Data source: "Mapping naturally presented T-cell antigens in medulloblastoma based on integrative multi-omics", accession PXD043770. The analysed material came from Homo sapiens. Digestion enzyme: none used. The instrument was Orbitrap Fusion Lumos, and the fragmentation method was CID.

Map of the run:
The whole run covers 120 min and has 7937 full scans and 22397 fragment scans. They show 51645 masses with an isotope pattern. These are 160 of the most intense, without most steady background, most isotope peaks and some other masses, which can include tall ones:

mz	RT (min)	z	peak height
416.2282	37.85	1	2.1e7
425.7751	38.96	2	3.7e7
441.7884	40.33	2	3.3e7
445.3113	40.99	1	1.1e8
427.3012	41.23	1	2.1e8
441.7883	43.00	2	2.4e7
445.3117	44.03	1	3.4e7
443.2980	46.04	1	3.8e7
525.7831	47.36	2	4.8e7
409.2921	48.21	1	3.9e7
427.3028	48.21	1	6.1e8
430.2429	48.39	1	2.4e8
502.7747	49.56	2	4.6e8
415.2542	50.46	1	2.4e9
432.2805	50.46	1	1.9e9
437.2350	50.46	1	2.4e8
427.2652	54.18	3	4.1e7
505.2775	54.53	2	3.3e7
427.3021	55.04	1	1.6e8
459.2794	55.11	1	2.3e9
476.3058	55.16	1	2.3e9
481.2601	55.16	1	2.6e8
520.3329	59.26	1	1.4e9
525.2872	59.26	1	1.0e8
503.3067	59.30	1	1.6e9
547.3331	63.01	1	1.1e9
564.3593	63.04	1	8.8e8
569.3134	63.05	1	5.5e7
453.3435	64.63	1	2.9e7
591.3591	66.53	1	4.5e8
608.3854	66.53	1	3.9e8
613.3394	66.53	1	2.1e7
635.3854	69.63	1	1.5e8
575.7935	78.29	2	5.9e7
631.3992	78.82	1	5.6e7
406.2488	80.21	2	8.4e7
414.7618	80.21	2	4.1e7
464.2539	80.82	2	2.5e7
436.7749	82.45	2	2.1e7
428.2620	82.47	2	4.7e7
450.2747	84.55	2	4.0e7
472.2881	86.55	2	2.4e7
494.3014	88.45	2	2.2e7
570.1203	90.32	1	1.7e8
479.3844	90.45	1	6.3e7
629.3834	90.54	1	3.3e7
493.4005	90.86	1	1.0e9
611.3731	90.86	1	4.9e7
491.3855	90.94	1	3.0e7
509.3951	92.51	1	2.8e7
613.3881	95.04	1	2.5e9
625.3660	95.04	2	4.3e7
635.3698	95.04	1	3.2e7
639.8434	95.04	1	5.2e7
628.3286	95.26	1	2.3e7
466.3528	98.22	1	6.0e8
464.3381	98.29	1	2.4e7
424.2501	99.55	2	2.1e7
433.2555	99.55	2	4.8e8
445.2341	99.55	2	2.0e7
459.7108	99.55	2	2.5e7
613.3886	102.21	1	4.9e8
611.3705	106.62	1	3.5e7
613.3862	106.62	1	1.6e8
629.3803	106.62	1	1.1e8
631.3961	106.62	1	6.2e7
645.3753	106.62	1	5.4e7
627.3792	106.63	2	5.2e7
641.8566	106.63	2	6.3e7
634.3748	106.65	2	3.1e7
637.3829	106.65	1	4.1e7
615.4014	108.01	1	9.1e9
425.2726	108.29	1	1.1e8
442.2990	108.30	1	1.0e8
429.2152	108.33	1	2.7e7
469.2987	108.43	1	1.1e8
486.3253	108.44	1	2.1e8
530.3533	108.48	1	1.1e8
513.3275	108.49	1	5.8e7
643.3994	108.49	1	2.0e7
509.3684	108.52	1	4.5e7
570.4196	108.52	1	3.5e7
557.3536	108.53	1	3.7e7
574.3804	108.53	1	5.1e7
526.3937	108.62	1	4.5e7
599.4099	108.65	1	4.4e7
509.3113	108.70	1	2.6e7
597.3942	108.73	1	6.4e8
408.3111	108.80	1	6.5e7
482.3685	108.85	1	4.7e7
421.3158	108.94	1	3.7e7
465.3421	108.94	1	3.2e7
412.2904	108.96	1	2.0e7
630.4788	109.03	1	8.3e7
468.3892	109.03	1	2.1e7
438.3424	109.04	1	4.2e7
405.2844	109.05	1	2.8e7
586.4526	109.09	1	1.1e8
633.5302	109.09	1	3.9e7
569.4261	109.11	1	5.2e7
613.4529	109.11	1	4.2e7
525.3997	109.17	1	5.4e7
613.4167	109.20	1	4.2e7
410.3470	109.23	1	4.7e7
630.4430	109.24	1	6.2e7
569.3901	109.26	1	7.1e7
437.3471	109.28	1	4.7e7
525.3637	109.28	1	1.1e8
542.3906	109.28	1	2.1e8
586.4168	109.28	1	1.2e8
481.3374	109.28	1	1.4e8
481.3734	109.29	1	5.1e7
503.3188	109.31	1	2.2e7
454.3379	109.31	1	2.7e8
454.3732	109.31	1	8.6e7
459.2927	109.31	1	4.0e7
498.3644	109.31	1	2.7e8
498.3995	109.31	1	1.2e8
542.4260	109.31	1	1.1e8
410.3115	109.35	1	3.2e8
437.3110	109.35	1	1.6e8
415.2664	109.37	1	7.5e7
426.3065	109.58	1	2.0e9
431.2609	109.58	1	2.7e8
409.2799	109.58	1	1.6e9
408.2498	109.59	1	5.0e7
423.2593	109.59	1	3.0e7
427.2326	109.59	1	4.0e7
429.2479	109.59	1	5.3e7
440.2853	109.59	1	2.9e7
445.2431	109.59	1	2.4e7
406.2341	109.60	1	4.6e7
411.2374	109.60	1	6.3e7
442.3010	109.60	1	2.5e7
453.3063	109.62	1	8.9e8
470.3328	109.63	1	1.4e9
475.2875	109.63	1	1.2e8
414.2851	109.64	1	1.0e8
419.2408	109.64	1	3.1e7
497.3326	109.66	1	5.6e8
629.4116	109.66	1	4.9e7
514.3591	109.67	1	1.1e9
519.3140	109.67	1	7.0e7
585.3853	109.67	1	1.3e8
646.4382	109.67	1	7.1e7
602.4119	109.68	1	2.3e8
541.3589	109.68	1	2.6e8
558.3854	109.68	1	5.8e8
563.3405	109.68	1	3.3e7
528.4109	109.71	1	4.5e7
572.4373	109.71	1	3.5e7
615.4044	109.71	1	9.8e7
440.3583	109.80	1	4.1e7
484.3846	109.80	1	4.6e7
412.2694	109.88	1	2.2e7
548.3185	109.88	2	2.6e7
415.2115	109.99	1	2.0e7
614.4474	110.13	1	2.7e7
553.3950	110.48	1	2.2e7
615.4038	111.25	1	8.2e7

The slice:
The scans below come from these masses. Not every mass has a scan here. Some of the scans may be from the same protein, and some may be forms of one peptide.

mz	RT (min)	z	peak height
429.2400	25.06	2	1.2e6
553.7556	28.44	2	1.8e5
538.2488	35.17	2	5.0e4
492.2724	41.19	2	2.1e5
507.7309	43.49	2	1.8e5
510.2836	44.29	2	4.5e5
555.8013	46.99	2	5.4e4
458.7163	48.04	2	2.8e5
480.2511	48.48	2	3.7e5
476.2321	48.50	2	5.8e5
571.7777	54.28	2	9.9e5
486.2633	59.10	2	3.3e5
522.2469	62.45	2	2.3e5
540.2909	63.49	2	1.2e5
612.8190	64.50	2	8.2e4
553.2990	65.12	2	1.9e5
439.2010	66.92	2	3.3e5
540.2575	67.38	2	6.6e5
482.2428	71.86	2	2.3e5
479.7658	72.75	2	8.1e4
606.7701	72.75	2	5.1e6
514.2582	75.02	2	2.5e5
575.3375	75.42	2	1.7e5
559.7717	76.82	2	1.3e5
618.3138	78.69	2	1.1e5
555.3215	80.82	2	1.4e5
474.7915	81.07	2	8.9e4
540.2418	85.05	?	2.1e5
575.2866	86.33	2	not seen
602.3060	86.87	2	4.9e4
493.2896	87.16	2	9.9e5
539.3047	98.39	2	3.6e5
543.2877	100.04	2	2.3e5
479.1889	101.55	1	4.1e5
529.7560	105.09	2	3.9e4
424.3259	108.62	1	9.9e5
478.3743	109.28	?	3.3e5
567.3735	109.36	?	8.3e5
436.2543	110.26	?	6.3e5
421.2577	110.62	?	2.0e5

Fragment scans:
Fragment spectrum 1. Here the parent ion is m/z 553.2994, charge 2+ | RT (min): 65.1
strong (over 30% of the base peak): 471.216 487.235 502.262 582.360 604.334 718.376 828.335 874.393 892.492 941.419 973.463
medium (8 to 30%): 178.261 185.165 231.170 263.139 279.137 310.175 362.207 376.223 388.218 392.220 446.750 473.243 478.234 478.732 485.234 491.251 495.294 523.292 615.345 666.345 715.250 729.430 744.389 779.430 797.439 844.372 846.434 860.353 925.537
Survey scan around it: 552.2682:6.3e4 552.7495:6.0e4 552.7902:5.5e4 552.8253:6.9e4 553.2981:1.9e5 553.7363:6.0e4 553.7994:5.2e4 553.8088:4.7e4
Plausible peptides:
1) VYVELNQQI, very high
Ion assignments: {"263.139": "b2", "362.207": "b3", "388.218": "y3", "473.243": "b4-H2O", "485.234": "y4-NH3", "491.251": "b4", "502.262": "y4", "604.334": "b5", "615.345": "y5", "718.376": "b6", "744.389": "y6", "846.434": "b7"}
Probable second peptide in the scan: VIYFPPLQK, 2+, precursor 552.83. Ions: b3 376.223, b4 523.292, y5 582.360, y6 729.430, y7 892.492

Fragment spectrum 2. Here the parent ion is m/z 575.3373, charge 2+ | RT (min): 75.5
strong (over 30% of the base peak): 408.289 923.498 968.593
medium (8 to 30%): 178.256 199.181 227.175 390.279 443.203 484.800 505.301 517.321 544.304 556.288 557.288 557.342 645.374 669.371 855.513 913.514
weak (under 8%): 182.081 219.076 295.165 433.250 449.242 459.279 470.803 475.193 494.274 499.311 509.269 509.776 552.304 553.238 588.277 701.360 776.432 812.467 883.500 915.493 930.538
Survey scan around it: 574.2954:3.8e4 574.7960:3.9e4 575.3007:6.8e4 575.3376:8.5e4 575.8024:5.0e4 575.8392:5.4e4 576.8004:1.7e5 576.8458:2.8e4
Plausible peptides:
1) IIFDRPLLY, very high
Ion assignments: {"182.081": "y1", "199.181": "a2", "227.175": "b2", "295.165": "y2", "484.800": "b8++", "505.301": "y4", "645.374": "b5", "776.432": "y6", "855.513": "b7", "923.498": "y7", "968.593": "b8"}

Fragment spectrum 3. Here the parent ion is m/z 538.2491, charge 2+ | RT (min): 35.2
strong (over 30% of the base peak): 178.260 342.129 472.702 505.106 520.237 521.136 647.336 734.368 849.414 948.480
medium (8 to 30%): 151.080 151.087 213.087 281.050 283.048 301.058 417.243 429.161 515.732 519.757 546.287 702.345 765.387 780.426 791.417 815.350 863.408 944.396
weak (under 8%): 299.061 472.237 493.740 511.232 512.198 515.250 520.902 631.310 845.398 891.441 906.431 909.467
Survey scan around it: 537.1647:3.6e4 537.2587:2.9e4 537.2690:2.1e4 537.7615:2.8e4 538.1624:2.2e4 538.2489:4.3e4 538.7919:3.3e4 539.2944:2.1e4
Plausible peptides:
1) DPESTEREL, very high
Ion assignments: {"213.087": "b2", "342.129": "b3", "417.243": "y3", "429.161": "b4", "472.702": "b8++", "512.198": "b5-H2O", "546.287": "y4", "647.336": "y5", "734.368": "y6", "815.350": "b7", "845.398": "y7-H2O", "863.408": "y7", "944.396": "b8"}
Probable second peptide in the scan: KVFAGYYTK, 2+, precursor 538.79. Ions: y5 631.310, y6 702.345, y7 849.414, y8 948.480

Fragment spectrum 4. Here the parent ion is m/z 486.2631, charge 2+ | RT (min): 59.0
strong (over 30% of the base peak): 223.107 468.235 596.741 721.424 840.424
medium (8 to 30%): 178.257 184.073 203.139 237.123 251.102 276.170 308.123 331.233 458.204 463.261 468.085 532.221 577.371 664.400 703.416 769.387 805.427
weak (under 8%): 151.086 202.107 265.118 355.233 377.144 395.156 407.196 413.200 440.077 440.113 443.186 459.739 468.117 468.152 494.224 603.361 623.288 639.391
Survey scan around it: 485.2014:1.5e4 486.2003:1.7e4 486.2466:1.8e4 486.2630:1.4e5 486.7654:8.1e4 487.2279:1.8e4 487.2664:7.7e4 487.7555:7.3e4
Plausible peptides:
1) SYGSVFKAI, very high
Ion assignments: {"203.139": "y2", "223.107": "a2", "251.102": "b2", "276.170": "int FK", "308.123": "b3", "331.233": "y3", "377.144": "b4-H2O", "395.156": "b4", "494.224": "b5", "577.371": "y5", "664.400": "y6", "703.416": "y7-H2O", "721.424": "y7", "769.387": "b7", "840.424": "b8"}

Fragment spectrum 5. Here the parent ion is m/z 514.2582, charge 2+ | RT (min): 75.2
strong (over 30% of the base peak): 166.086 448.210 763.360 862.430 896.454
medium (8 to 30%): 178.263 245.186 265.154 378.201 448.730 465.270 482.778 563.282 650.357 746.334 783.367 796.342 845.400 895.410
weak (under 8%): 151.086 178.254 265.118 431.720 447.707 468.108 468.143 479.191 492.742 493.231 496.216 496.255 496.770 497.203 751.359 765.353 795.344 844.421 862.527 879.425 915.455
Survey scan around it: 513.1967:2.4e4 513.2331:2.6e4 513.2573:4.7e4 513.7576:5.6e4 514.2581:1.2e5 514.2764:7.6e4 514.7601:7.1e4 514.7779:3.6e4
Plausible peptides:
1) TYLDNGVVF, very high
Ion assignments: {"166.086": "y1", "265.118": "b2", "265.154": "y2", "378.201": "b3", "493.231": "b4", "746.334": "b7-NH3", "763.360": "b7", "844.421": "b8-H2O", "845.400": "b8-NH3", "862.430": "b8"}

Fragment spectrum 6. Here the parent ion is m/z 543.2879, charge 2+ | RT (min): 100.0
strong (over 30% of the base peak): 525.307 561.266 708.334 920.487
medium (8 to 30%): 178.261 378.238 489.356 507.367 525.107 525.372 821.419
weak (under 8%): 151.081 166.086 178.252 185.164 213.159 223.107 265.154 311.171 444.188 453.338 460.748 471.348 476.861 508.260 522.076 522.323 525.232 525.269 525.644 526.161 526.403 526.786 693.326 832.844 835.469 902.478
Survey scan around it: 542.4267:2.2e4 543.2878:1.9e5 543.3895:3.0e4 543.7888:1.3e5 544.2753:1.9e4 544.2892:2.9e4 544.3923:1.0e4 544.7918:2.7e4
Plausible peptides:
1) SYPNVFLVF, very high
Ion assignments: {"166.086": "y1", "185.164": "int LV-CO", "213.159": "int LV", "223.107": "a2", "265.154": "y2", "311.171": "int PNV", "378.238": "y3", "444.188": "b4-H2O", "525.307": "y4", "561.266": "b5", "708.334": "b6", "821.419": "b7", "835.469": "y7", "902.478": "b8-H2O", "920.487": "b8"}

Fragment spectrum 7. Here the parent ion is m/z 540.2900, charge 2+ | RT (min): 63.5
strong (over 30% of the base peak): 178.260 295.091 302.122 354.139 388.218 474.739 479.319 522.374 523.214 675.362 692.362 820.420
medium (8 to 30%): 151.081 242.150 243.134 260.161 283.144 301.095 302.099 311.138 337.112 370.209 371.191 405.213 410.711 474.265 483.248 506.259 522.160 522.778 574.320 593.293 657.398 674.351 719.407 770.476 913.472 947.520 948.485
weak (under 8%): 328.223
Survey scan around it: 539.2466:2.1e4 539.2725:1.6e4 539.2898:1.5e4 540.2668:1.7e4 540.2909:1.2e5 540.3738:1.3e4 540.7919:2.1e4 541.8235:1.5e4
Plausible peptides:
1) QYLTSVQQL, very high
Ion assignments: {"242.150": "y2-H2O", "243.134": "y2-NH3", "260.161": "y2", "370.209": "y3-H2O", "371.191": "y3-NH3", "388.218": "y3", "405.213": "b3", "506.259": "b4", "574.320": "y5", "593.293": "b5", "674.351": "b6-H2O", "675.362": "y6", "692.362": "b6", "820.420": "b7", "948.485": "b8"}

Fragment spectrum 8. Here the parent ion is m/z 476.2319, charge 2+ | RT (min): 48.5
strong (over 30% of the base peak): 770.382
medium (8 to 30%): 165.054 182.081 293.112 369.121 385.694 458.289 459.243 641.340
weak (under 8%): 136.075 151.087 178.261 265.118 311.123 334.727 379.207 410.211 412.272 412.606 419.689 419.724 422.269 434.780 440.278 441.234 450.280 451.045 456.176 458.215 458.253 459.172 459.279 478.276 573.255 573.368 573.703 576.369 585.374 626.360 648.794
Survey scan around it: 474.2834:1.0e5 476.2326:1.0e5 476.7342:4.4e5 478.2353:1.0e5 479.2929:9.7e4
Plausible peptides:
1) HAGLVYEY, very high
Ion assignments: {"136.075": "Imm-Y", "182.081": "y1", "293.112": "y2-H2O", "311.123": "y2", "379.207": "b4", "385.694": "b7++", "450.280": "a5", "456.176": "y3-H2O", "478.276": "b5", "573.255": "y4", "641.340": "b6", "770.382": "b7"}

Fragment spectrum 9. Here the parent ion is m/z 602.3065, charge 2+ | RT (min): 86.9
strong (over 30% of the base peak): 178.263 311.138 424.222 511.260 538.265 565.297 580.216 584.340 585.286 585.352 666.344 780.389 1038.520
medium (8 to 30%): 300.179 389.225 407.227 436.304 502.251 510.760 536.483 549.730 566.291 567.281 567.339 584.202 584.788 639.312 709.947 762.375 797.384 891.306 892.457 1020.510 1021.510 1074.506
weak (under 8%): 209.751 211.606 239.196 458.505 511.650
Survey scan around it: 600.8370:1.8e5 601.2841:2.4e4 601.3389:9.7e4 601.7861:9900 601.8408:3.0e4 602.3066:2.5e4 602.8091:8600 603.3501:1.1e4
Plausible peptides:
1) FYINTGTLQF, very high
Ion assignments: {"311.138": "b2", "407.227": "y3", "424.222": "b3", "538.265": "b4", "565.297": "y5", "639.312": "b5", "666.344": "y6", "762.375": "y7-H2O", "780.389": "y7", "797.384": "b7", "892.457": "b8-H2O", "1020.510": "b9-H2O", "1038.520": "b9"}

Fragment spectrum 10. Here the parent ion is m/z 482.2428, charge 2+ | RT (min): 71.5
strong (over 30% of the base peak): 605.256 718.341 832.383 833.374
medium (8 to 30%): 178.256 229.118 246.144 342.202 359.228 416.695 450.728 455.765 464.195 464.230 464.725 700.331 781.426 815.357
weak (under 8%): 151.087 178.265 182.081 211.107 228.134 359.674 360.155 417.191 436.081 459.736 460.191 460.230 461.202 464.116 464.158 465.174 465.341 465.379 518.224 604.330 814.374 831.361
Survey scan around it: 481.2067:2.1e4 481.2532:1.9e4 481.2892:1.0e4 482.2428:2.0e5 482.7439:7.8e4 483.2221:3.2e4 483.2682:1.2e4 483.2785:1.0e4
Plausible peptides:
1) FPDTGSLNL, high
2) PFDTGSLNL, very low
Ion assignments (best match): {"228.134": "y2-H2O", "229.118": "y2-NH3", "246.144": "y2", "342.202": "y3-NH3", "359.228": "y3", "360.155": "b3", "461.202": "b4", "518.224": "b5", "604.330": "y6", "605.256": "b6", "700.331": "b7-H2O", "718.341": "b7", "814.374": "b8-H2O", "815.357": "b8-NH3", "832.383": "b8"}

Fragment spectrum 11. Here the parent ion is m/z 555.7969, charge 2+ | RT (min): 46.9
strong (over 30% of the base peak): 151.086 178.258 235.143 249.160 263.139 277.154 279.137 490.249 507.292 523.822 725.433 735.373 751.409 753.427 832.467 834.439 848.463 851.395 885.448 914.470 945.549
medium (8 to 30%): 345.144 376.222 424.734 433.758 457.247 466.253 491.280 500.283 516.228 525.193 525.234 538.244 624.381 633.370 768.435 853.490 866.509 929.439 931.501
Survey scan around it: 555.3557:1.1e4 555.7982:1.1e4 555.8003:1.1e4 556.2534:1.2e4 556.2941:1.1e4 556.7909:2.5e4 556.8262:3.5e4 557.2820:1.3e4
Plausible peptides:
1) LYVVVSGNLM(+15.99), moderate
2) IYVQEM(+15.99)AKL, very low
Ion assignments (best match): {"249.160": "a2", "277.154": "b2", "279.137": "y2", "376.222": "b3", "735.373": "y7", "832.467": "b8", "834.439": "y8", "945.549": "b9"}

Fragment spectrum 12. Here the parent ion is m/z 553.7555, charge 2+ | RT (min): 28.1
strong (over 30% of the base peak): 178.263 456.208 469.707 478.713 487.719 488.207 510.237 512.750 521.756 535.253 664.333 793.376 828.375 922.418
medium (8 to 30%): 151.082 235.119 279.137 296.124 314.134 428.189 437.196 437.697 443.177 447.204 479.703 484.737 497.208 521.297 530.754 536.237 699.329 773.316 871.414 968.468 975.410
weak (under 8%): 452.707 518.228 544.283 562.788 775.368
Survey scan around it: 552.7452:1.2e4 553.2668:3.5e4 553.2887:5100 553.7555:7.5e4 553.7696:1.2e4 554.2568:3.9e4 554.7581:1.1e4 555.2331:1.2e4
Plausible peptides:
1) SPEEKQEM(+15.99)L, very high
Ion assignments: {"279.137": "y2", "296.124": "b3-H2O", "314.134": "b3", "443.177": "b4", "452.707": "y7-H2O++", "488.207": "b8++", "510.237": "y8++", "518.228": "y4-H2O", "521.756": "prec-CH4SO++", "536.237": "y4", "664.333": "y5", "699.329": "b6", "775.368": "y6-H2O", "793.376": "y6", "828.375": "b7", "922.418": "y7", "975.410": "b8"}

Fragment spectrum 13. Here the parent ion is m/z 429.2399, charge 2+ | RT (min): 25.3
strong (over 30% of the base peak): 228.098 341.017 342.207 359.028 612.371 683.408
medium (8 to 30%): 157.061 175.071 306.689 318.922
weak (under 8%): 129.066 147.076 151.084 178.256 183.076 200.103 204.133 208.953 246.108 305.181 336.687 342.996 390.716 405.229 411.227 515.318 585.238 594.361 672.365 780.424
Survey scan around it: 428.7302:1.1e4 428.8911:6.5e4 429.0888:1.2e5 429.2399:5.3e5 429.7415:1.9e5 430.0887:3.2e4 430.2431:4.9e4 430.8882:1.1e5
Plausible peptides:
1) SSAPPLTGK, very high
Ion assignments: {"147.076": "a2", "157.061": "b2-H2O", "175.071": "b2", "204.133": "y2", "228.098": "b3-H2O", "246.108": "b3", "305.181": "y3", "306.689": "y6++", "342.207": "y7++", "515.318": "y5", "594.361": "y6-H2O", "612.371": "y6", "683.408": "y7"}

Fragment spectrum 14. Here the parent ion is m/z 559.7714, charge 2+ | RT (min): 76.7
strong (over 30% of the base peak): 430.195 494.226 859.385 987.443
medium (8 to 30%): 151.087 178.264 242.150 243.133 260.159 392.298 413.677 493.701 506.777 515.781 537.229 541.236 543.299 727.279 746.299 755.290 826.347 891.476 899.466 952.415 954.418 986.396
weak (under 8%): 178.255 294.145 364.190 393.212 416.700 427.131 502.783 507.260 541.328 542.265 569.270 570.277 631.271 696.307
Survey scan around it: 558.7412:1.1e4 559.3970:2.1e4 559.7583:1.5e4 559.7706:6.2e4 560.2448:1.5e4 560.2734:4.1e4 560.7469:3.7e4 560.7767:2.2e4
Plausible peptides:
1) VPFDGDDIQL, high
Ion assignments: {"242.150": "y2-H2O", "243.133": "y2-NH3", "260.159": "y2", "631.271": "b6", "746.299": "b7", "859.385": "b8", "987.443": "b9"}

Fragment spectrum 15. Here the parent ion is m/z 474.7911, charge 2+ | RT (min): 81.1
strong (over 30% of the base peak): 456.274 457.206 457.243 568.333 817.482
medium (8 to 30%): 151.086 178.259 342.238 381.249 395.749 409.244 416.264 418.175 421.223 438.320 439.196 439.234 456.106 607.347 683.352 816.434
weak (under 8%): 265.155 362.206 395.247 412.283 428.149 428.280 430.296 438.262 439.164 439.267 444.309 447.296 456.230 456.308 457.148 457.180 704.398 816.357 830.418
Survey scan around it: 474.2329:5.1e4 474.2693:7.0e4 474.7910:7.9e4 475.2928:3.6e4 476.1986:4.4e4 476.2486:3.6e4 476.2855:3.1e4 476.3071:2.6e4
Plausible peptides:
1) APVLPEPIL, very high
Ion assignments: {"151.086": "b2-H2O", "342.238": "y3", "381.249": "b4", "568.333": "y5", "607.347": "b6", "704.398": "b7", "817.482": "b8"}

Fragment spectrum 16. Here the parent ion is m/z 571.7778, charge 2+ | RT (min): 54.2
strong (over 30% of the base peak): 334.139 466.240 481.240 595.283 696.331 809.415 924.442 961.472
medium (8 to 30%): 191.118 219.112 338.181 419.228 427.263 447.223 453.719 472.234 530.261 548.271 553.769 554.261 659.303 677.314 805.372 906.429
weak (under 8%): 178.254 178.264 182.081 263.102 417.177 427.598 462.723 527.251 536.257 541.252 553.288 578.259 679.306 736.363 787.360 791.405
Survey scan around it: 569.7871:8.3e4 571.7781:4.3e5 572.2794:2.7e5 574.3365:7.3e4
Plausible peptides:
1) AFDLTEQRY, very high
Ion assignments: {"182.081": "y1", "191.118": "a2", "219.112": "b2", "263.102": "int FD", "334.139": "b3", "338.181": "y2", "419.228": "a4", "447.223": "b4", "453.719": "y7-H2O++", "462.723": "y7++", "466.240": "y3", "472.234": "b8-H2O++", "481.240": "b8++", "527.251": "y8-H2O++", "530.261": "b5-H2O", "536.257": "y8++", "548.271": "b5", "578.259": "y4-NH3", "595.283": "y4", "659.303": "b6-H2O", "677.314": "b6", "679.306": "y5-NH3", "696.331": "y5", "787.360": "b7-H2O", "791.405": "y6-H2O", "805.372": "b7", "809.415": "y6", "906.429": "y7-H2O", "924.442": "y7", "961.472": "b8"}

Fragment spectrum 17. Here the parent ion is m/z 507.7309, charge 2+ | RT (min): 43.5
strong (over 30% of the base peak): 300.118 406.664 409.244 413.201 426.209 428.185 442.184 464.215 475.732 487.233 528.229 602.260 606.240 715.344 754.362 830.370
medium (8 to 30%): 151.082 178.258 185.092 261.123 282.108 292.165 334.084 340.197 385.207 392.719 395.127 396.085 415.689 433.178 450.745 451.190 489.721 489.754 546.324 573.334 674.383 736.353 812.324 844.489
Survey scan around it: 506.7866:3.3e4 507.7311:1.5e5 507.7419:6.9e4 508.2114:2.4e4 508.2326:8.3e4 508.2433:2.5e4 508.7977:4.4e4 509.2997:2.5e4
Plausible peptides:
1) SPDLDM(+15.99)HAL, very high
Ion assignments: {"185.092": "b2", "282.108": "b3-H2O", "300.118": "b3", "340.197": "y3", "385.207": "a4", "406.664": "b7++", "413.201": "b4", "415.689": "y7++", "433.178": "b8-H2O++", "442.184": "b8++", "464.215": "y8++", "475.732": "prec-CH4SO++", "487.233": "y4", "528.229": "b5", "602.260": "y5", "715.344": "y6", "812.324": "b7", "830.370": "y7"}

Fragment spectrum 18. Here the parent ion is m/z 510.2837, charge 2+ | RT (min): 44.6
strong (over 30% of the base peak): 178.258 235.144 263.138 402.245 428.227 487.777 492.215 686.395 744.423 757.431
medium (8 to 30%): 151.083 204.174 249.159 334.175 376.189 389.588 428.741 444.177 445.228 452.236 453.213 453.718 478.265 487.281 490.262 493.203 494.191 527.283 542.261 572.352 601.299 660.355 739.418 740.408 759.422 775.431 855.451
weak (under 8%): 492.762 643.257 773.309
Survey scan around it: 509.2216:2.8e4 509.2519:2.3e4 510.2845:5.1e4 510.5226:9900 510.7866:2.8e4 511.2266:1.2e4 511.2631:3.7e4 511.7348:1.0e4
Plausible peptides:
1) VYANGIRNI, very high
Ion assignments: {"235.144": "a2", "263.138": "b2", "334.175": "b3", "402.245": "y3", "452.236": "y8-NH3++", "572.352": "y5", "601.299": "b6-NH3", "686.395": "y6", "740.408": "y7-NH3", "757.431": "y7"}

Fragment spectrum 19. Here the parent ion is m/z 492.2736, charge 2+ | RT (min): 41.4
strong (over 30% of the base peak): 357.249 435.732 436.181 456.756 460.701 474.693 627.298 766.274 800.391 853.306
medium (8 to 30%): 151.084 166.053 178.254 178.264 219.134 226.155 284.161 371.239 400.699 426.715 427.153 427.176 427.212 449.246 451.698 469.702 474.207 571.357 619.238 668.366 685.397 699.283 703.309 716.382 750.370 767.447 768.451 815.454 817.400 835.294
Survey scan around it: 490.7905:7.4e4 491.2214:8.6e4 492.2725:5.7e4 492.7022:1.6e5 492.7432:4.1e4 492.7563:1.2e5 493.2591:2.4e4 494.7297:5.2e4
Plausible peptides:
1) APVETEPKL, very high
Ion assignments: {"151.084": "b2-H2O", "357.249": "y3", "456.756": "y8++", "627.298": "b6", "716.382": "y6", "815.454": "y7"}

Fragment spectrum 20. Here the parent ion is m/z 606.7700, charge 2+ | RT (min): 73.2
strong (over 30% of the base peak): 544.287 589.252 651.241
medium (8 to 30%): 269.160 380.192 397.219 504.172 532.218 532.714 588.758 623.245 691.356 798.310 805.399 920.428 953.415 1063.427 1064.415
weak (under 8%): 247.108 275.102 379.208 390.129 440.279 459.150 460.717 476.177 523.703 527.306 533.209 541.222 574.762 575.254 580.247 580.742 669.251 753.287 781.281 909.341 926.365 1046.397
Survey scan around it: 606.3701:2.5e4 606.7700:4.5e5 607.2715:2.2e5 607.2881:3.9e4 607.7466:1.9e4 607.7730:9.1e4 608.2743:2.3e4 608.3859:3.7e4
Plausible peptides:
1) EYDNFFQHL, very high
Ion assignments: {"269.160": "y2", "275.102": "b2-H2O", "379.208": "y3-H2O", "380.192": "y3-NH3", "390.129": "b3-H2O", "397.219": "y3", "460.717": "y7++", "504.172": "b4-H2O", "532.218": "b8-H2O++", "532.714": "b8-NH3++", "541.222": "b8++", "544.287": "y4", "651.241": "b5-H2O", "669.251": "b5", "691.356": "y5", "798.310": "b6-H2O", "805.399": "y6", "920.428": "y7", "926.365": "b7-H2O", "1063.427": "b8-H2O", "1064.415": "b8-NH3"}

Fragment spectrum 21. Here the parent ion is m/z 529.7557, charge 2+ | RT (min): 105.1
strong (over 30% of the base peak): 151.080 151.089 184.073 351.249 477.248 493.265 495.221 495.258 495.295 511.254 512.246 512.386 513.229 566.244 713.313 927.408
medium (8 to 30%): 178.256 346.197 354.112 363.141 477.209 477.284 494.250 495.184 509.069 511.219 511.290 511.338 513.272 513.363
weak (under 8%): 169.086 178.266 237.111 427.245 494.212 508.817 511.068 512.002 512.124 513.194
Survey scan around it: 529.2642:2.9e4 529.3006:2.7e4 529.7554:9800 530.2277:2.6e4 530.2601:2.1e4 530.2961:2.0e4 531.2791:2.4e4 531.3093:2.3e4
Plausible peptides:
1) (-17.03)-QPEEVFDVL, moderate
2) AYTTEFVDL, very low
Ion assignments (best match): {"346.197": "y3", "493.265": "y4", "566.244": "b5", "713.313": "b6", "927.408": "b8"}

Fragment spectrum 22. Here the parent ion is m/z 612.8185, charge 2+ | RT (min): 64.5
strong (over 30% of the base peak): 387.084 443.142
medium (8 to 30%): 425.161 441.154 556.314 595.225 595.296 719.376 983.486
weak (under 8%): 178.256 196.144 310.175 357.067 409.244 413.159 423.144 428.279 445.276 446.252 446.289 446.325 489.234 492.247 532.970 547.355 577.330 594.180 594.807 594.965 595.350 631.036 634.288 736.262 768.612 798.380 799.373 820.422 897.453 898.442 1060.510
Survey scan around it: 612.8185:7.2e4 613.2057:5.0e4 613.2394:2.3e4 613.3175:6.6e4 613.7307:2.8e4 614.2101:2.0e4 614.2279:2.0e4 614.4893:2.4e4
Plausible peptides:
1) QIYTYFVYK, very high
Ion assignments: {"310.175": "y2", "409.244": "y3", "489.234": "b4-NH3", "492.247": "y7++", "556.314": "y4", "719.376": "y5", "798.380": "b6-H2O", "820.422": "y6", "897.453": "b7-H2O", "898.442": "b7-NH3", "983.486": "y7", "1060.510": "b8-H2O"}

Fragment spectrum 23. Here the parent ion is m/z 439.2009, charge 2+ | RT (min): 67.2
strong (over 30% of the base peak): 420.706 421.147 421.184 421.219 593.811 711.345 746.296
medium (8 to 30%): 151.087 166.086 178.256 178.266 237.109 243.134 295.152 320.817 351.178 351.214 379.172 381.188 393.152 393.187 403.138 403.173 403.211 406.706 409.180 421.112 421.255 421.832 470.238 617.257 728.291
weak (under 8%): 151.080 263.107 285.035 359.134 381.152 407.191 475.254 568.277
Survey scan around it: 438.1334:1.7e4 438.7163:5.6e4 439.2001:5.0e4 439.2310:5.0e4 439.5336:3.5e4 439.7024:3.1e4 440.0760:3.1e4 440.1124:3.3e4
Plausible peptides: no peptide assigned

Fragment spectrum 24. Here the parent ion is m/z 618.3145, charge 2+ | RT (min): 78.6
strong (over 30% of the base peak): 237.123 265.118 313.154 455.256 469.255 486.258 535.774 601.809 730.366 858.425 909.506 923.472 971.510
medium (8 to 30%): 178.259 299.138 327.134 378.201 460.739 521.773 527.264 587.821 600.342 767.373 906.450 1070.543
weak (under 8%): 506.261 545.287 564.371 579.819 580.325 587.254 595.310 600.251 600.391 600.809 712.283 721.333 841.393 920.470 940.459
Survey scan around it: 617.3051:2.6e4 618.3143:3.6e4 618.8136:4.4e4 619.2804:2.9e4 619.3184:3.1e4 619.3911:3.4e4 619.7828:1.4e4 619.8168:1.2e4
Plausible peptides:
1) TYIQNFRFF, very high
Ion assignments: {"237.123": "a2", "265.118": "b2", "313.154": "y2", "378.201": "b3", "469.255": "y3", "486.258": "y7++", "506.261": "b4", "527.264": "b8-NH3++", "535.774": "b8++", "730.366": "y5", "767.373": "b6", "841.393": "y6-NH3", "858.425": "y6", "906.450": "b7-NH3", "923.472": "b7", "971.510": "y7", "1070.543": "b8"}

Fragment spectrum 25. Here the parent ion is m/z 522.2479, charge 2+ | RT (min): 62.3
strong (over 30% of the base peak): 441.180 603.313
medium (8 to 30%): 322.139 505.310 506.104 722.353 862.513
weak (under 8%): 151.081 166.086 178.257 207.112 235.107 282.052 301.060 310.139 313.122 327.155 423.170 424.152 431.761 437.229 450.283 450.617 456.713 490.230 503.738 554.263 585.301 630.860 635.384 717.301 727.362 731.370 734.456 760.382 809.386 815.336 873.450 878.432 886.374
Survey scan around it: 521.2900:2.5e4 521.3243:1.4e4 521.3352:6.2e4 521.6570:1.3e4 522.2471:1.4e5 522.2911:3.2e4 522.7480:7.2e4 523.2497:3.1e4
Plausible peptides:
1) AYSPAIQM(+15.99)F, very high
Ion assignments: {"166.086": "y1", "207.112": "a2", "235.107": "b2", "313.122": "y2", "322.139": "b3", "423.170": "y3-H2O", "424.152": "y3-NH3", "441.180": "y3", "490.230": "b5", "554.263": "y4", "585.301": "b6-H2O", "603.313": "b6", "722.353": "y6", "731.370": "b7", "809.386": "y7"}

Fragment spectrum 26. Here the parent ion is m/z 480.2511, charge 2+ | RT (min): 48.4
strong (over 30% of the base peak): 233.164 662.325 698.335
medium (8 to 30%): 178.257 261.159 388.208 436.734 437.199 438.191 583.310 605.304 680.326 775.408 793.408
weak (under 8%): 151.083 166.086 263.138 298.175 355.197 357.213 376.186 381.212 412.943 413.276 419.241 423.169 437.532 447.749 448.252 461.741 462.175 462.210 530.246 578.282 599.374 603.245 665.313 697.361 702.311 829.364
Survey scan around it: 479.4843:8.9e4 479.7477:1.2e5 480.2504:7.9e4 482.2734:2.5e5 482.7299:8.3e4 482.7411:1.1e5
Plausible peptides:
1) SPLGGERPF, very high
Ion assignments: {"166.086": "y1", "263.138": "y2", "298.175": "b3", "355.197": "b4", "388.208": "y7++", "419.241": "y3", "436.734": "y8++", "605.304": "y5", "662.325": "y6", "697.361": "b7", "775.408": "y7"}
Probable second peptide in the scan: FIDTTSKF, 2+, precursor 479.75. Ions: b2 261.159, b3 376.186, y3 381.212, b5 578.282, y5 583.310, b6 665.313, y6 698.335, b7 793.408

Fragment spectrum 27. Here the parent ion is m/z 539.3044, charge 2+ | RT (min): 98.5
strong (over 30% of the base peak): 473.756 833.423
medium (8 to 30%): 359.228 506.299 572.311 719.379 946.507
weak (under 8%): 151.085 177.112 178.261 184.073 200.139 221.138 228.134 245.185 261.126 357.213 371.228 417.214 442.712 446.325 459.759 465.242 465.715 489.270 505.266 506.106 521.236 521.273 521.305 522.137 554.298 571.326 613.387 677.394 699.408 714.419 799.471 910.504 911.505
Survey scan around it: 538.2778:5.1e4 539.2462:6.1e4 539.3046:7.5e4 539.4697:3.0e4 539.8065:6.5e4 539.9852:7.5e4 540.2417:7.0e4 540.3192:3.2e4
Plausible peptides:
1) IM(+15.99)PTIFNLI, very high
Ion assignments: {"200.139": "int NL-CO", "228.134": "int NL", "245.185": "y2", "261.126": "b2", "359.228": "y3", "489.270": "y4-NH3", "506.299": "y4", "554.298": "b5-H2O", "572.311": "b5", "719.379": "b6", "799.471": "y7-H2O", "833.423": "b7", "946.507": "b8"}

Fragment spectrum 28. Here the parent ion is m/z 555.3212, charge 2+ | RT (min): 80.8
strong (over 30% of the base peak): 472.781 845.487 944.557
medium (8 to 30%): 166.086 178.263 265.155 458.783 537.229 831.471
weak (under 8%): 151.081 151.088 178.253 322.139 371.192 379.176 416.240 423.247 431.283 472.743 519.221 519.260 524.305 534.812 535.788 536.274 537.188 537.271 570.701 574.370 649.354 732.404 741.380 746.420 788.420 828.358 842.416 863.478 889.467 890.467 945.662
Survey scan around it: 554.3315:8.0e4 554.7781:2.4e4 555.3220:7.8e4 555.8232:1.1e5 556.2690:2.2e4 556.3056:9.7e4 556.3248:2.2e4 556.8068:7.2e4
Plausible peptides:
1) IPHLLGDVVF, very high
Ion assignments: {"166.086": "y1", "265.155": "y2", "371.192": "int GDVV", "423.247": "b8++", "472.781": "b9++", "536.274": "y5", "574.370": "b5", "649.354": "y6", "746.420": "b7", "845.487": "b8", "944.557": "b9"}

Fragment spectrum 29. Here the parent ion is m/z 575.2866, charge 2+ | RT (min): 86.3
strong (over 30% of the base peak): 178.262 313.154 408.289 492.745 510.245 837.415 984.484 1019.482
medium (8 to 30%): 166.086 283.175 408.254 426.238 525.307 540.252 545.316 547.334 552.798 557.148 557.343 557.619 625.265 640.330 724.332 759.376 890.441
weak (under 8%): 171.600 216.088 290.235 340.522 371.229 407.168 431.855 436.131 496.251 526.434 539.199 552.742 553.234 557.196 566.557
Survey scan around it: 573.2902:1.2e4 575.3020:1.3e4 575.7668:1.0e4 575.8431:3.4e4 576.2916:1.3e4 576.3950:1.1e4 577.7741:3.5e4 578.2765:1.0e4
Plausible peptides:
1) VYQSM(+15.99)VLFF, very high
Ion assignments: {"166.086": "y1", "313.154": "y2", "426.238": "y3", "525.307": "y4", "625.265": "b5", "724.332": "b6", "759.376": "y6", "837.415": "b7", "984.484": "b8"}

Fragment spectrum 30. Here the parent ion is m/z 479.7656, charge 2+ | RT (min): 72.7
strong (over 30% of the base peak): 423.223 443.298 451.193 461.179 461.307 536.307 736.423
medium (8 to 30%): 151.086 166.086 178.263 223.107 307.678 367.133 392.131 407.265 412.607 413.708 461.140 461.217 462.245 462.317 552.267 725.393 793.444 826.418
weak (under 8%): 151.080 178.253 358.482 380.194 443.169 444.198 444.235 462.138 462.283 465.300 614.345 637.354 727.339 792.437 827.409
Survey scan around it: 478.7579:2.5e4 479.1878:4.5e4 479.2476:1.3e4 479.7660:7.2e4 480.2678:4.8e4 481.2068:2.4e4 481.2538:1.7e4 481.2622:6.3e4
Plausible peptides:
1) LPPVETVGF, very high
Ion assignments: {"166.086": "y1", "223.107": "y2", "407.265": "b4", "423.223": "y4", "536.307": "b5", "552.267": "y5", "637.354": "b6", "736.423": "b7", "793.444": "b8"}

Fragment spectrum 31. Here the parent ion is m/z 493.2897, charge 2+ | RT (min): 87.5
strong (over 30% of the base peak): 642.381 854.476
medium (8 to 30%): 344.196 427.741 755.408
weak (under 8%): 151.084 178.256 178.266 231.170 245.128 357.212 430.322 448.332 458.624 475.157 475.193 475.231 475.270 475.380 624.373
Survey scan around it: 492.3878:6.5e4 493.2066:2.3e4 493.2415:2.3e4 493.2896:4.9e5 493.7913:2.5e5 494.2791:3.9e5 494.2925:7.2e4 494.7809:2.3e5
Plausible peptides:
1) FPVPGSGLVL, high
Ion assignments: {"231.170": "y2", "245.128": "b2", "344.196": "b3", "357.212": "int SGLV", "624.373": "y7-H2O", "642.381": "y7", "755.408": "b8", "854.476": "b9"}

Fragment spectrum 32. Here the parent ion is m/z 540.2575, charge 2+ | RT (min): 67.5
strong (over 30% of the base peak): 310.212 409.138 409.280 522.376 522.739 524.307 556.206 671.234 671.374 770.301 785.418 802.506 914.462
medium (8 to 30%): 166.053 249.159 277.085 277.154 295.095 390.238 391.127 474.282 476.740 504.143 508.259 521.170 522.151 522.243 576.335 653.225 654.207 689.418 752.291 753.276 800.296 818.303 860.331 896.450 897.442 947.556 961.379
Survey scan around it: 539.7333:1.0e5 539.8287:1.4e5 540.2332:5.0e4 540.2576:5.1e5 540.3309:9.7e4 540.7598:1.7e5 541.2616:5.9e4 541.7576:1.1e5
Plausible peptides:
1) LPVVDFNEM(+15.99), high
2) PLVVDFNEM(+15.99), very low
Ion assignments (best match): {"166.053": "y1", "277.085": "y2-H2O", "295.095": "y2", "310.212": "b3", "391.127": "y3-H2O", "409.138": "y3", "409.280": "b4", "508.259": "prec-CH4SO++", "524.307": "b5", "556.206": "y4", "653.225": "y5-H2O", "654.207": "y5-NH3", "671.234": "y5", "671.374": "b6", "752.291": "y6-H2O", "753.276": "y6-NH3", "770.301": "y6", "785.418": "b7", "896.450": "b8-H2O", "897.442": "b8-NH3", "914.462": "b8"}

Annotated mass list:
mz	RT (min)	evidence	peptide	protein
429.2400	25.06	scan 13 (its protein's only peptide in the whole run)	SSAPPLTGK	PATZ1 (rests on one peptide)
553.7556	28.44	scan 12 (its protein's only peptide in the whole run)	SPEEKQEM(+15.99)L	ATP6V1H (rests on one peptide)
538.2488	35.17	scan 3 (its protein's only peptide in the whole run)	DPESTEREL	RIMKLB (rests on one peptide)
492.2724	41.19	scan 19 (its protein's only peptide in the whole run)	APVETEPKL	ATG2B (rests on one peptide)
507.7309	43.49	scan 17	SPDLDM(+15.99)HAL	HECTD2
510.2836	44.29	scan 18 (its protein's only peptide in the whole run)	VYANGIRNI	MARCHF6 (rests on one peptide)
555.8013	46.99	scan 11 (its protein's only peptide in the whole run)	LYVVVSGNLM(+15.99) (uncertain)	SLC32A1, if the peptide is right (rests on one peptide)
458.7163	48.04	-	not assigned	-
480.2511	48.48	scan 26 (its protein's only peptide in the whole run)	SPLGGERPF	LIMCH1 (rests on one peptide)
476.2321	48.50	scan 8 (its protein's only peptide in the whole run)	HAGLVYEY	CCT6A (or a close relative) (rests on one peptide)
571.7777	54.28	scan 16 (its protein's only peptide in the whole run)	AFDLTEQRY	TLK2 (rests on one peptide)
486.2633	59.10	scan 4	SYGSVFKAI	STK3
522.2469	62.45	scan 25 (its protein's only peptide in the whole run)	AYSPAIQM(+15.99)F	UGGT2 (rests on one peptide)
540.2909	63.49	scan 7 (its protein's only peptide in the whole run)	QYLTSVQQL	CEP97 (rests on one peptide)
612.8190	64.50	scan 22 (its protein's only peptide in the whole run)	QIYTYFVYK	SEC63 (rests on one peptide)
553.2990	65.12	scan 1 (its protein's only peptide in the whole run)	VYVELNQQI	SESTD1 (rests on one peptide)
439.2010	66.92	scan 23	not assigned	-
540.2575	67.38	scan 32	LPVVDFNEM(+15.99)	NFE2L2
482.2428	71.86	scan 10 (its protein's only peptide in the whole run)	FPDTGSLNL	NELFA (rests on one peptide)
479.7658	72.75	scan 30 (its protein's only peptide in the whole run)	LPPVETVGF	TSSC4 (rests on one peptide)
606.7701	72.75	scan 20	EYDNFFQHL	CLASP1
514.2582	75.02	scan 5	TYLDNGVVF	DDB1
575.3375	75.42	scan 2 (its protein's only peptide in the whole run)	IIFDRPLLY	DOLK (rests on one peptide)
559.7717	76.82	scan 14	VPFDGDDIQL	DDOST
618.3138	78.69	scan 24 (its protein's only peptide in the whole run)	TYIQNFRFF	INPP5B (rests on one peptide)
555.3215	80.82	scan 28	IPHLLGDVVF	MTCH1
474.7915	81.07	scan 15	APVLPEPIL	HECTD2
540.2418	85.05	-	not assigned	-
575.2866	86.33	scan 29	VYQSM(+15.99)VLFF	AGPAT5
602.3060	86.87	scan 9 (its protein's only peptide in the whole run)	FYINTGTLQF	UBN2 (rests on one peptide)
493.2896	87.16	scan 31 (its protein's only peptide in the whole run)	FPVPGSGLVL	LAMP2 (rests on one peptide)
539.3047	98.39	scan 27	IM(+15.99)PTIFNLI	CLASP1
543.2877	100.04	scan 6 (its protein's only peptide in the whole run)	SYPNVFLVF	POLR3B (rests on one peptide)
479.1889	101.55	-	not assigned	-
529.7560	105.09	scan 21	(-17.03)-QPEEVFDVL (uncertain)	STK3 (or a close relative), if the peptide is right
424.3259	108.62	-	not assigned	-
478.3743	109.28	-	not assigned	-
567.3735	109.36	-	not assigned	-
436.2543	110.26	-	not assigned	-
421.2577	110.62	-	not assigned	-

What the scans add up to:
- Scans 15 and 17: 2 peptides of Probable E3 ubiquitin-protein ligase HECTD2 (HECTD2, Q5U5R9). These scans cover residues 117-125 and 664-672 of its 776 residues.
- Scans 20 and 27: 2 peptides of CLIP-associating protein 1 (CLASP1, Q7Z460). These scans cover residues 358-366 and 410-418 of its 1538 residues.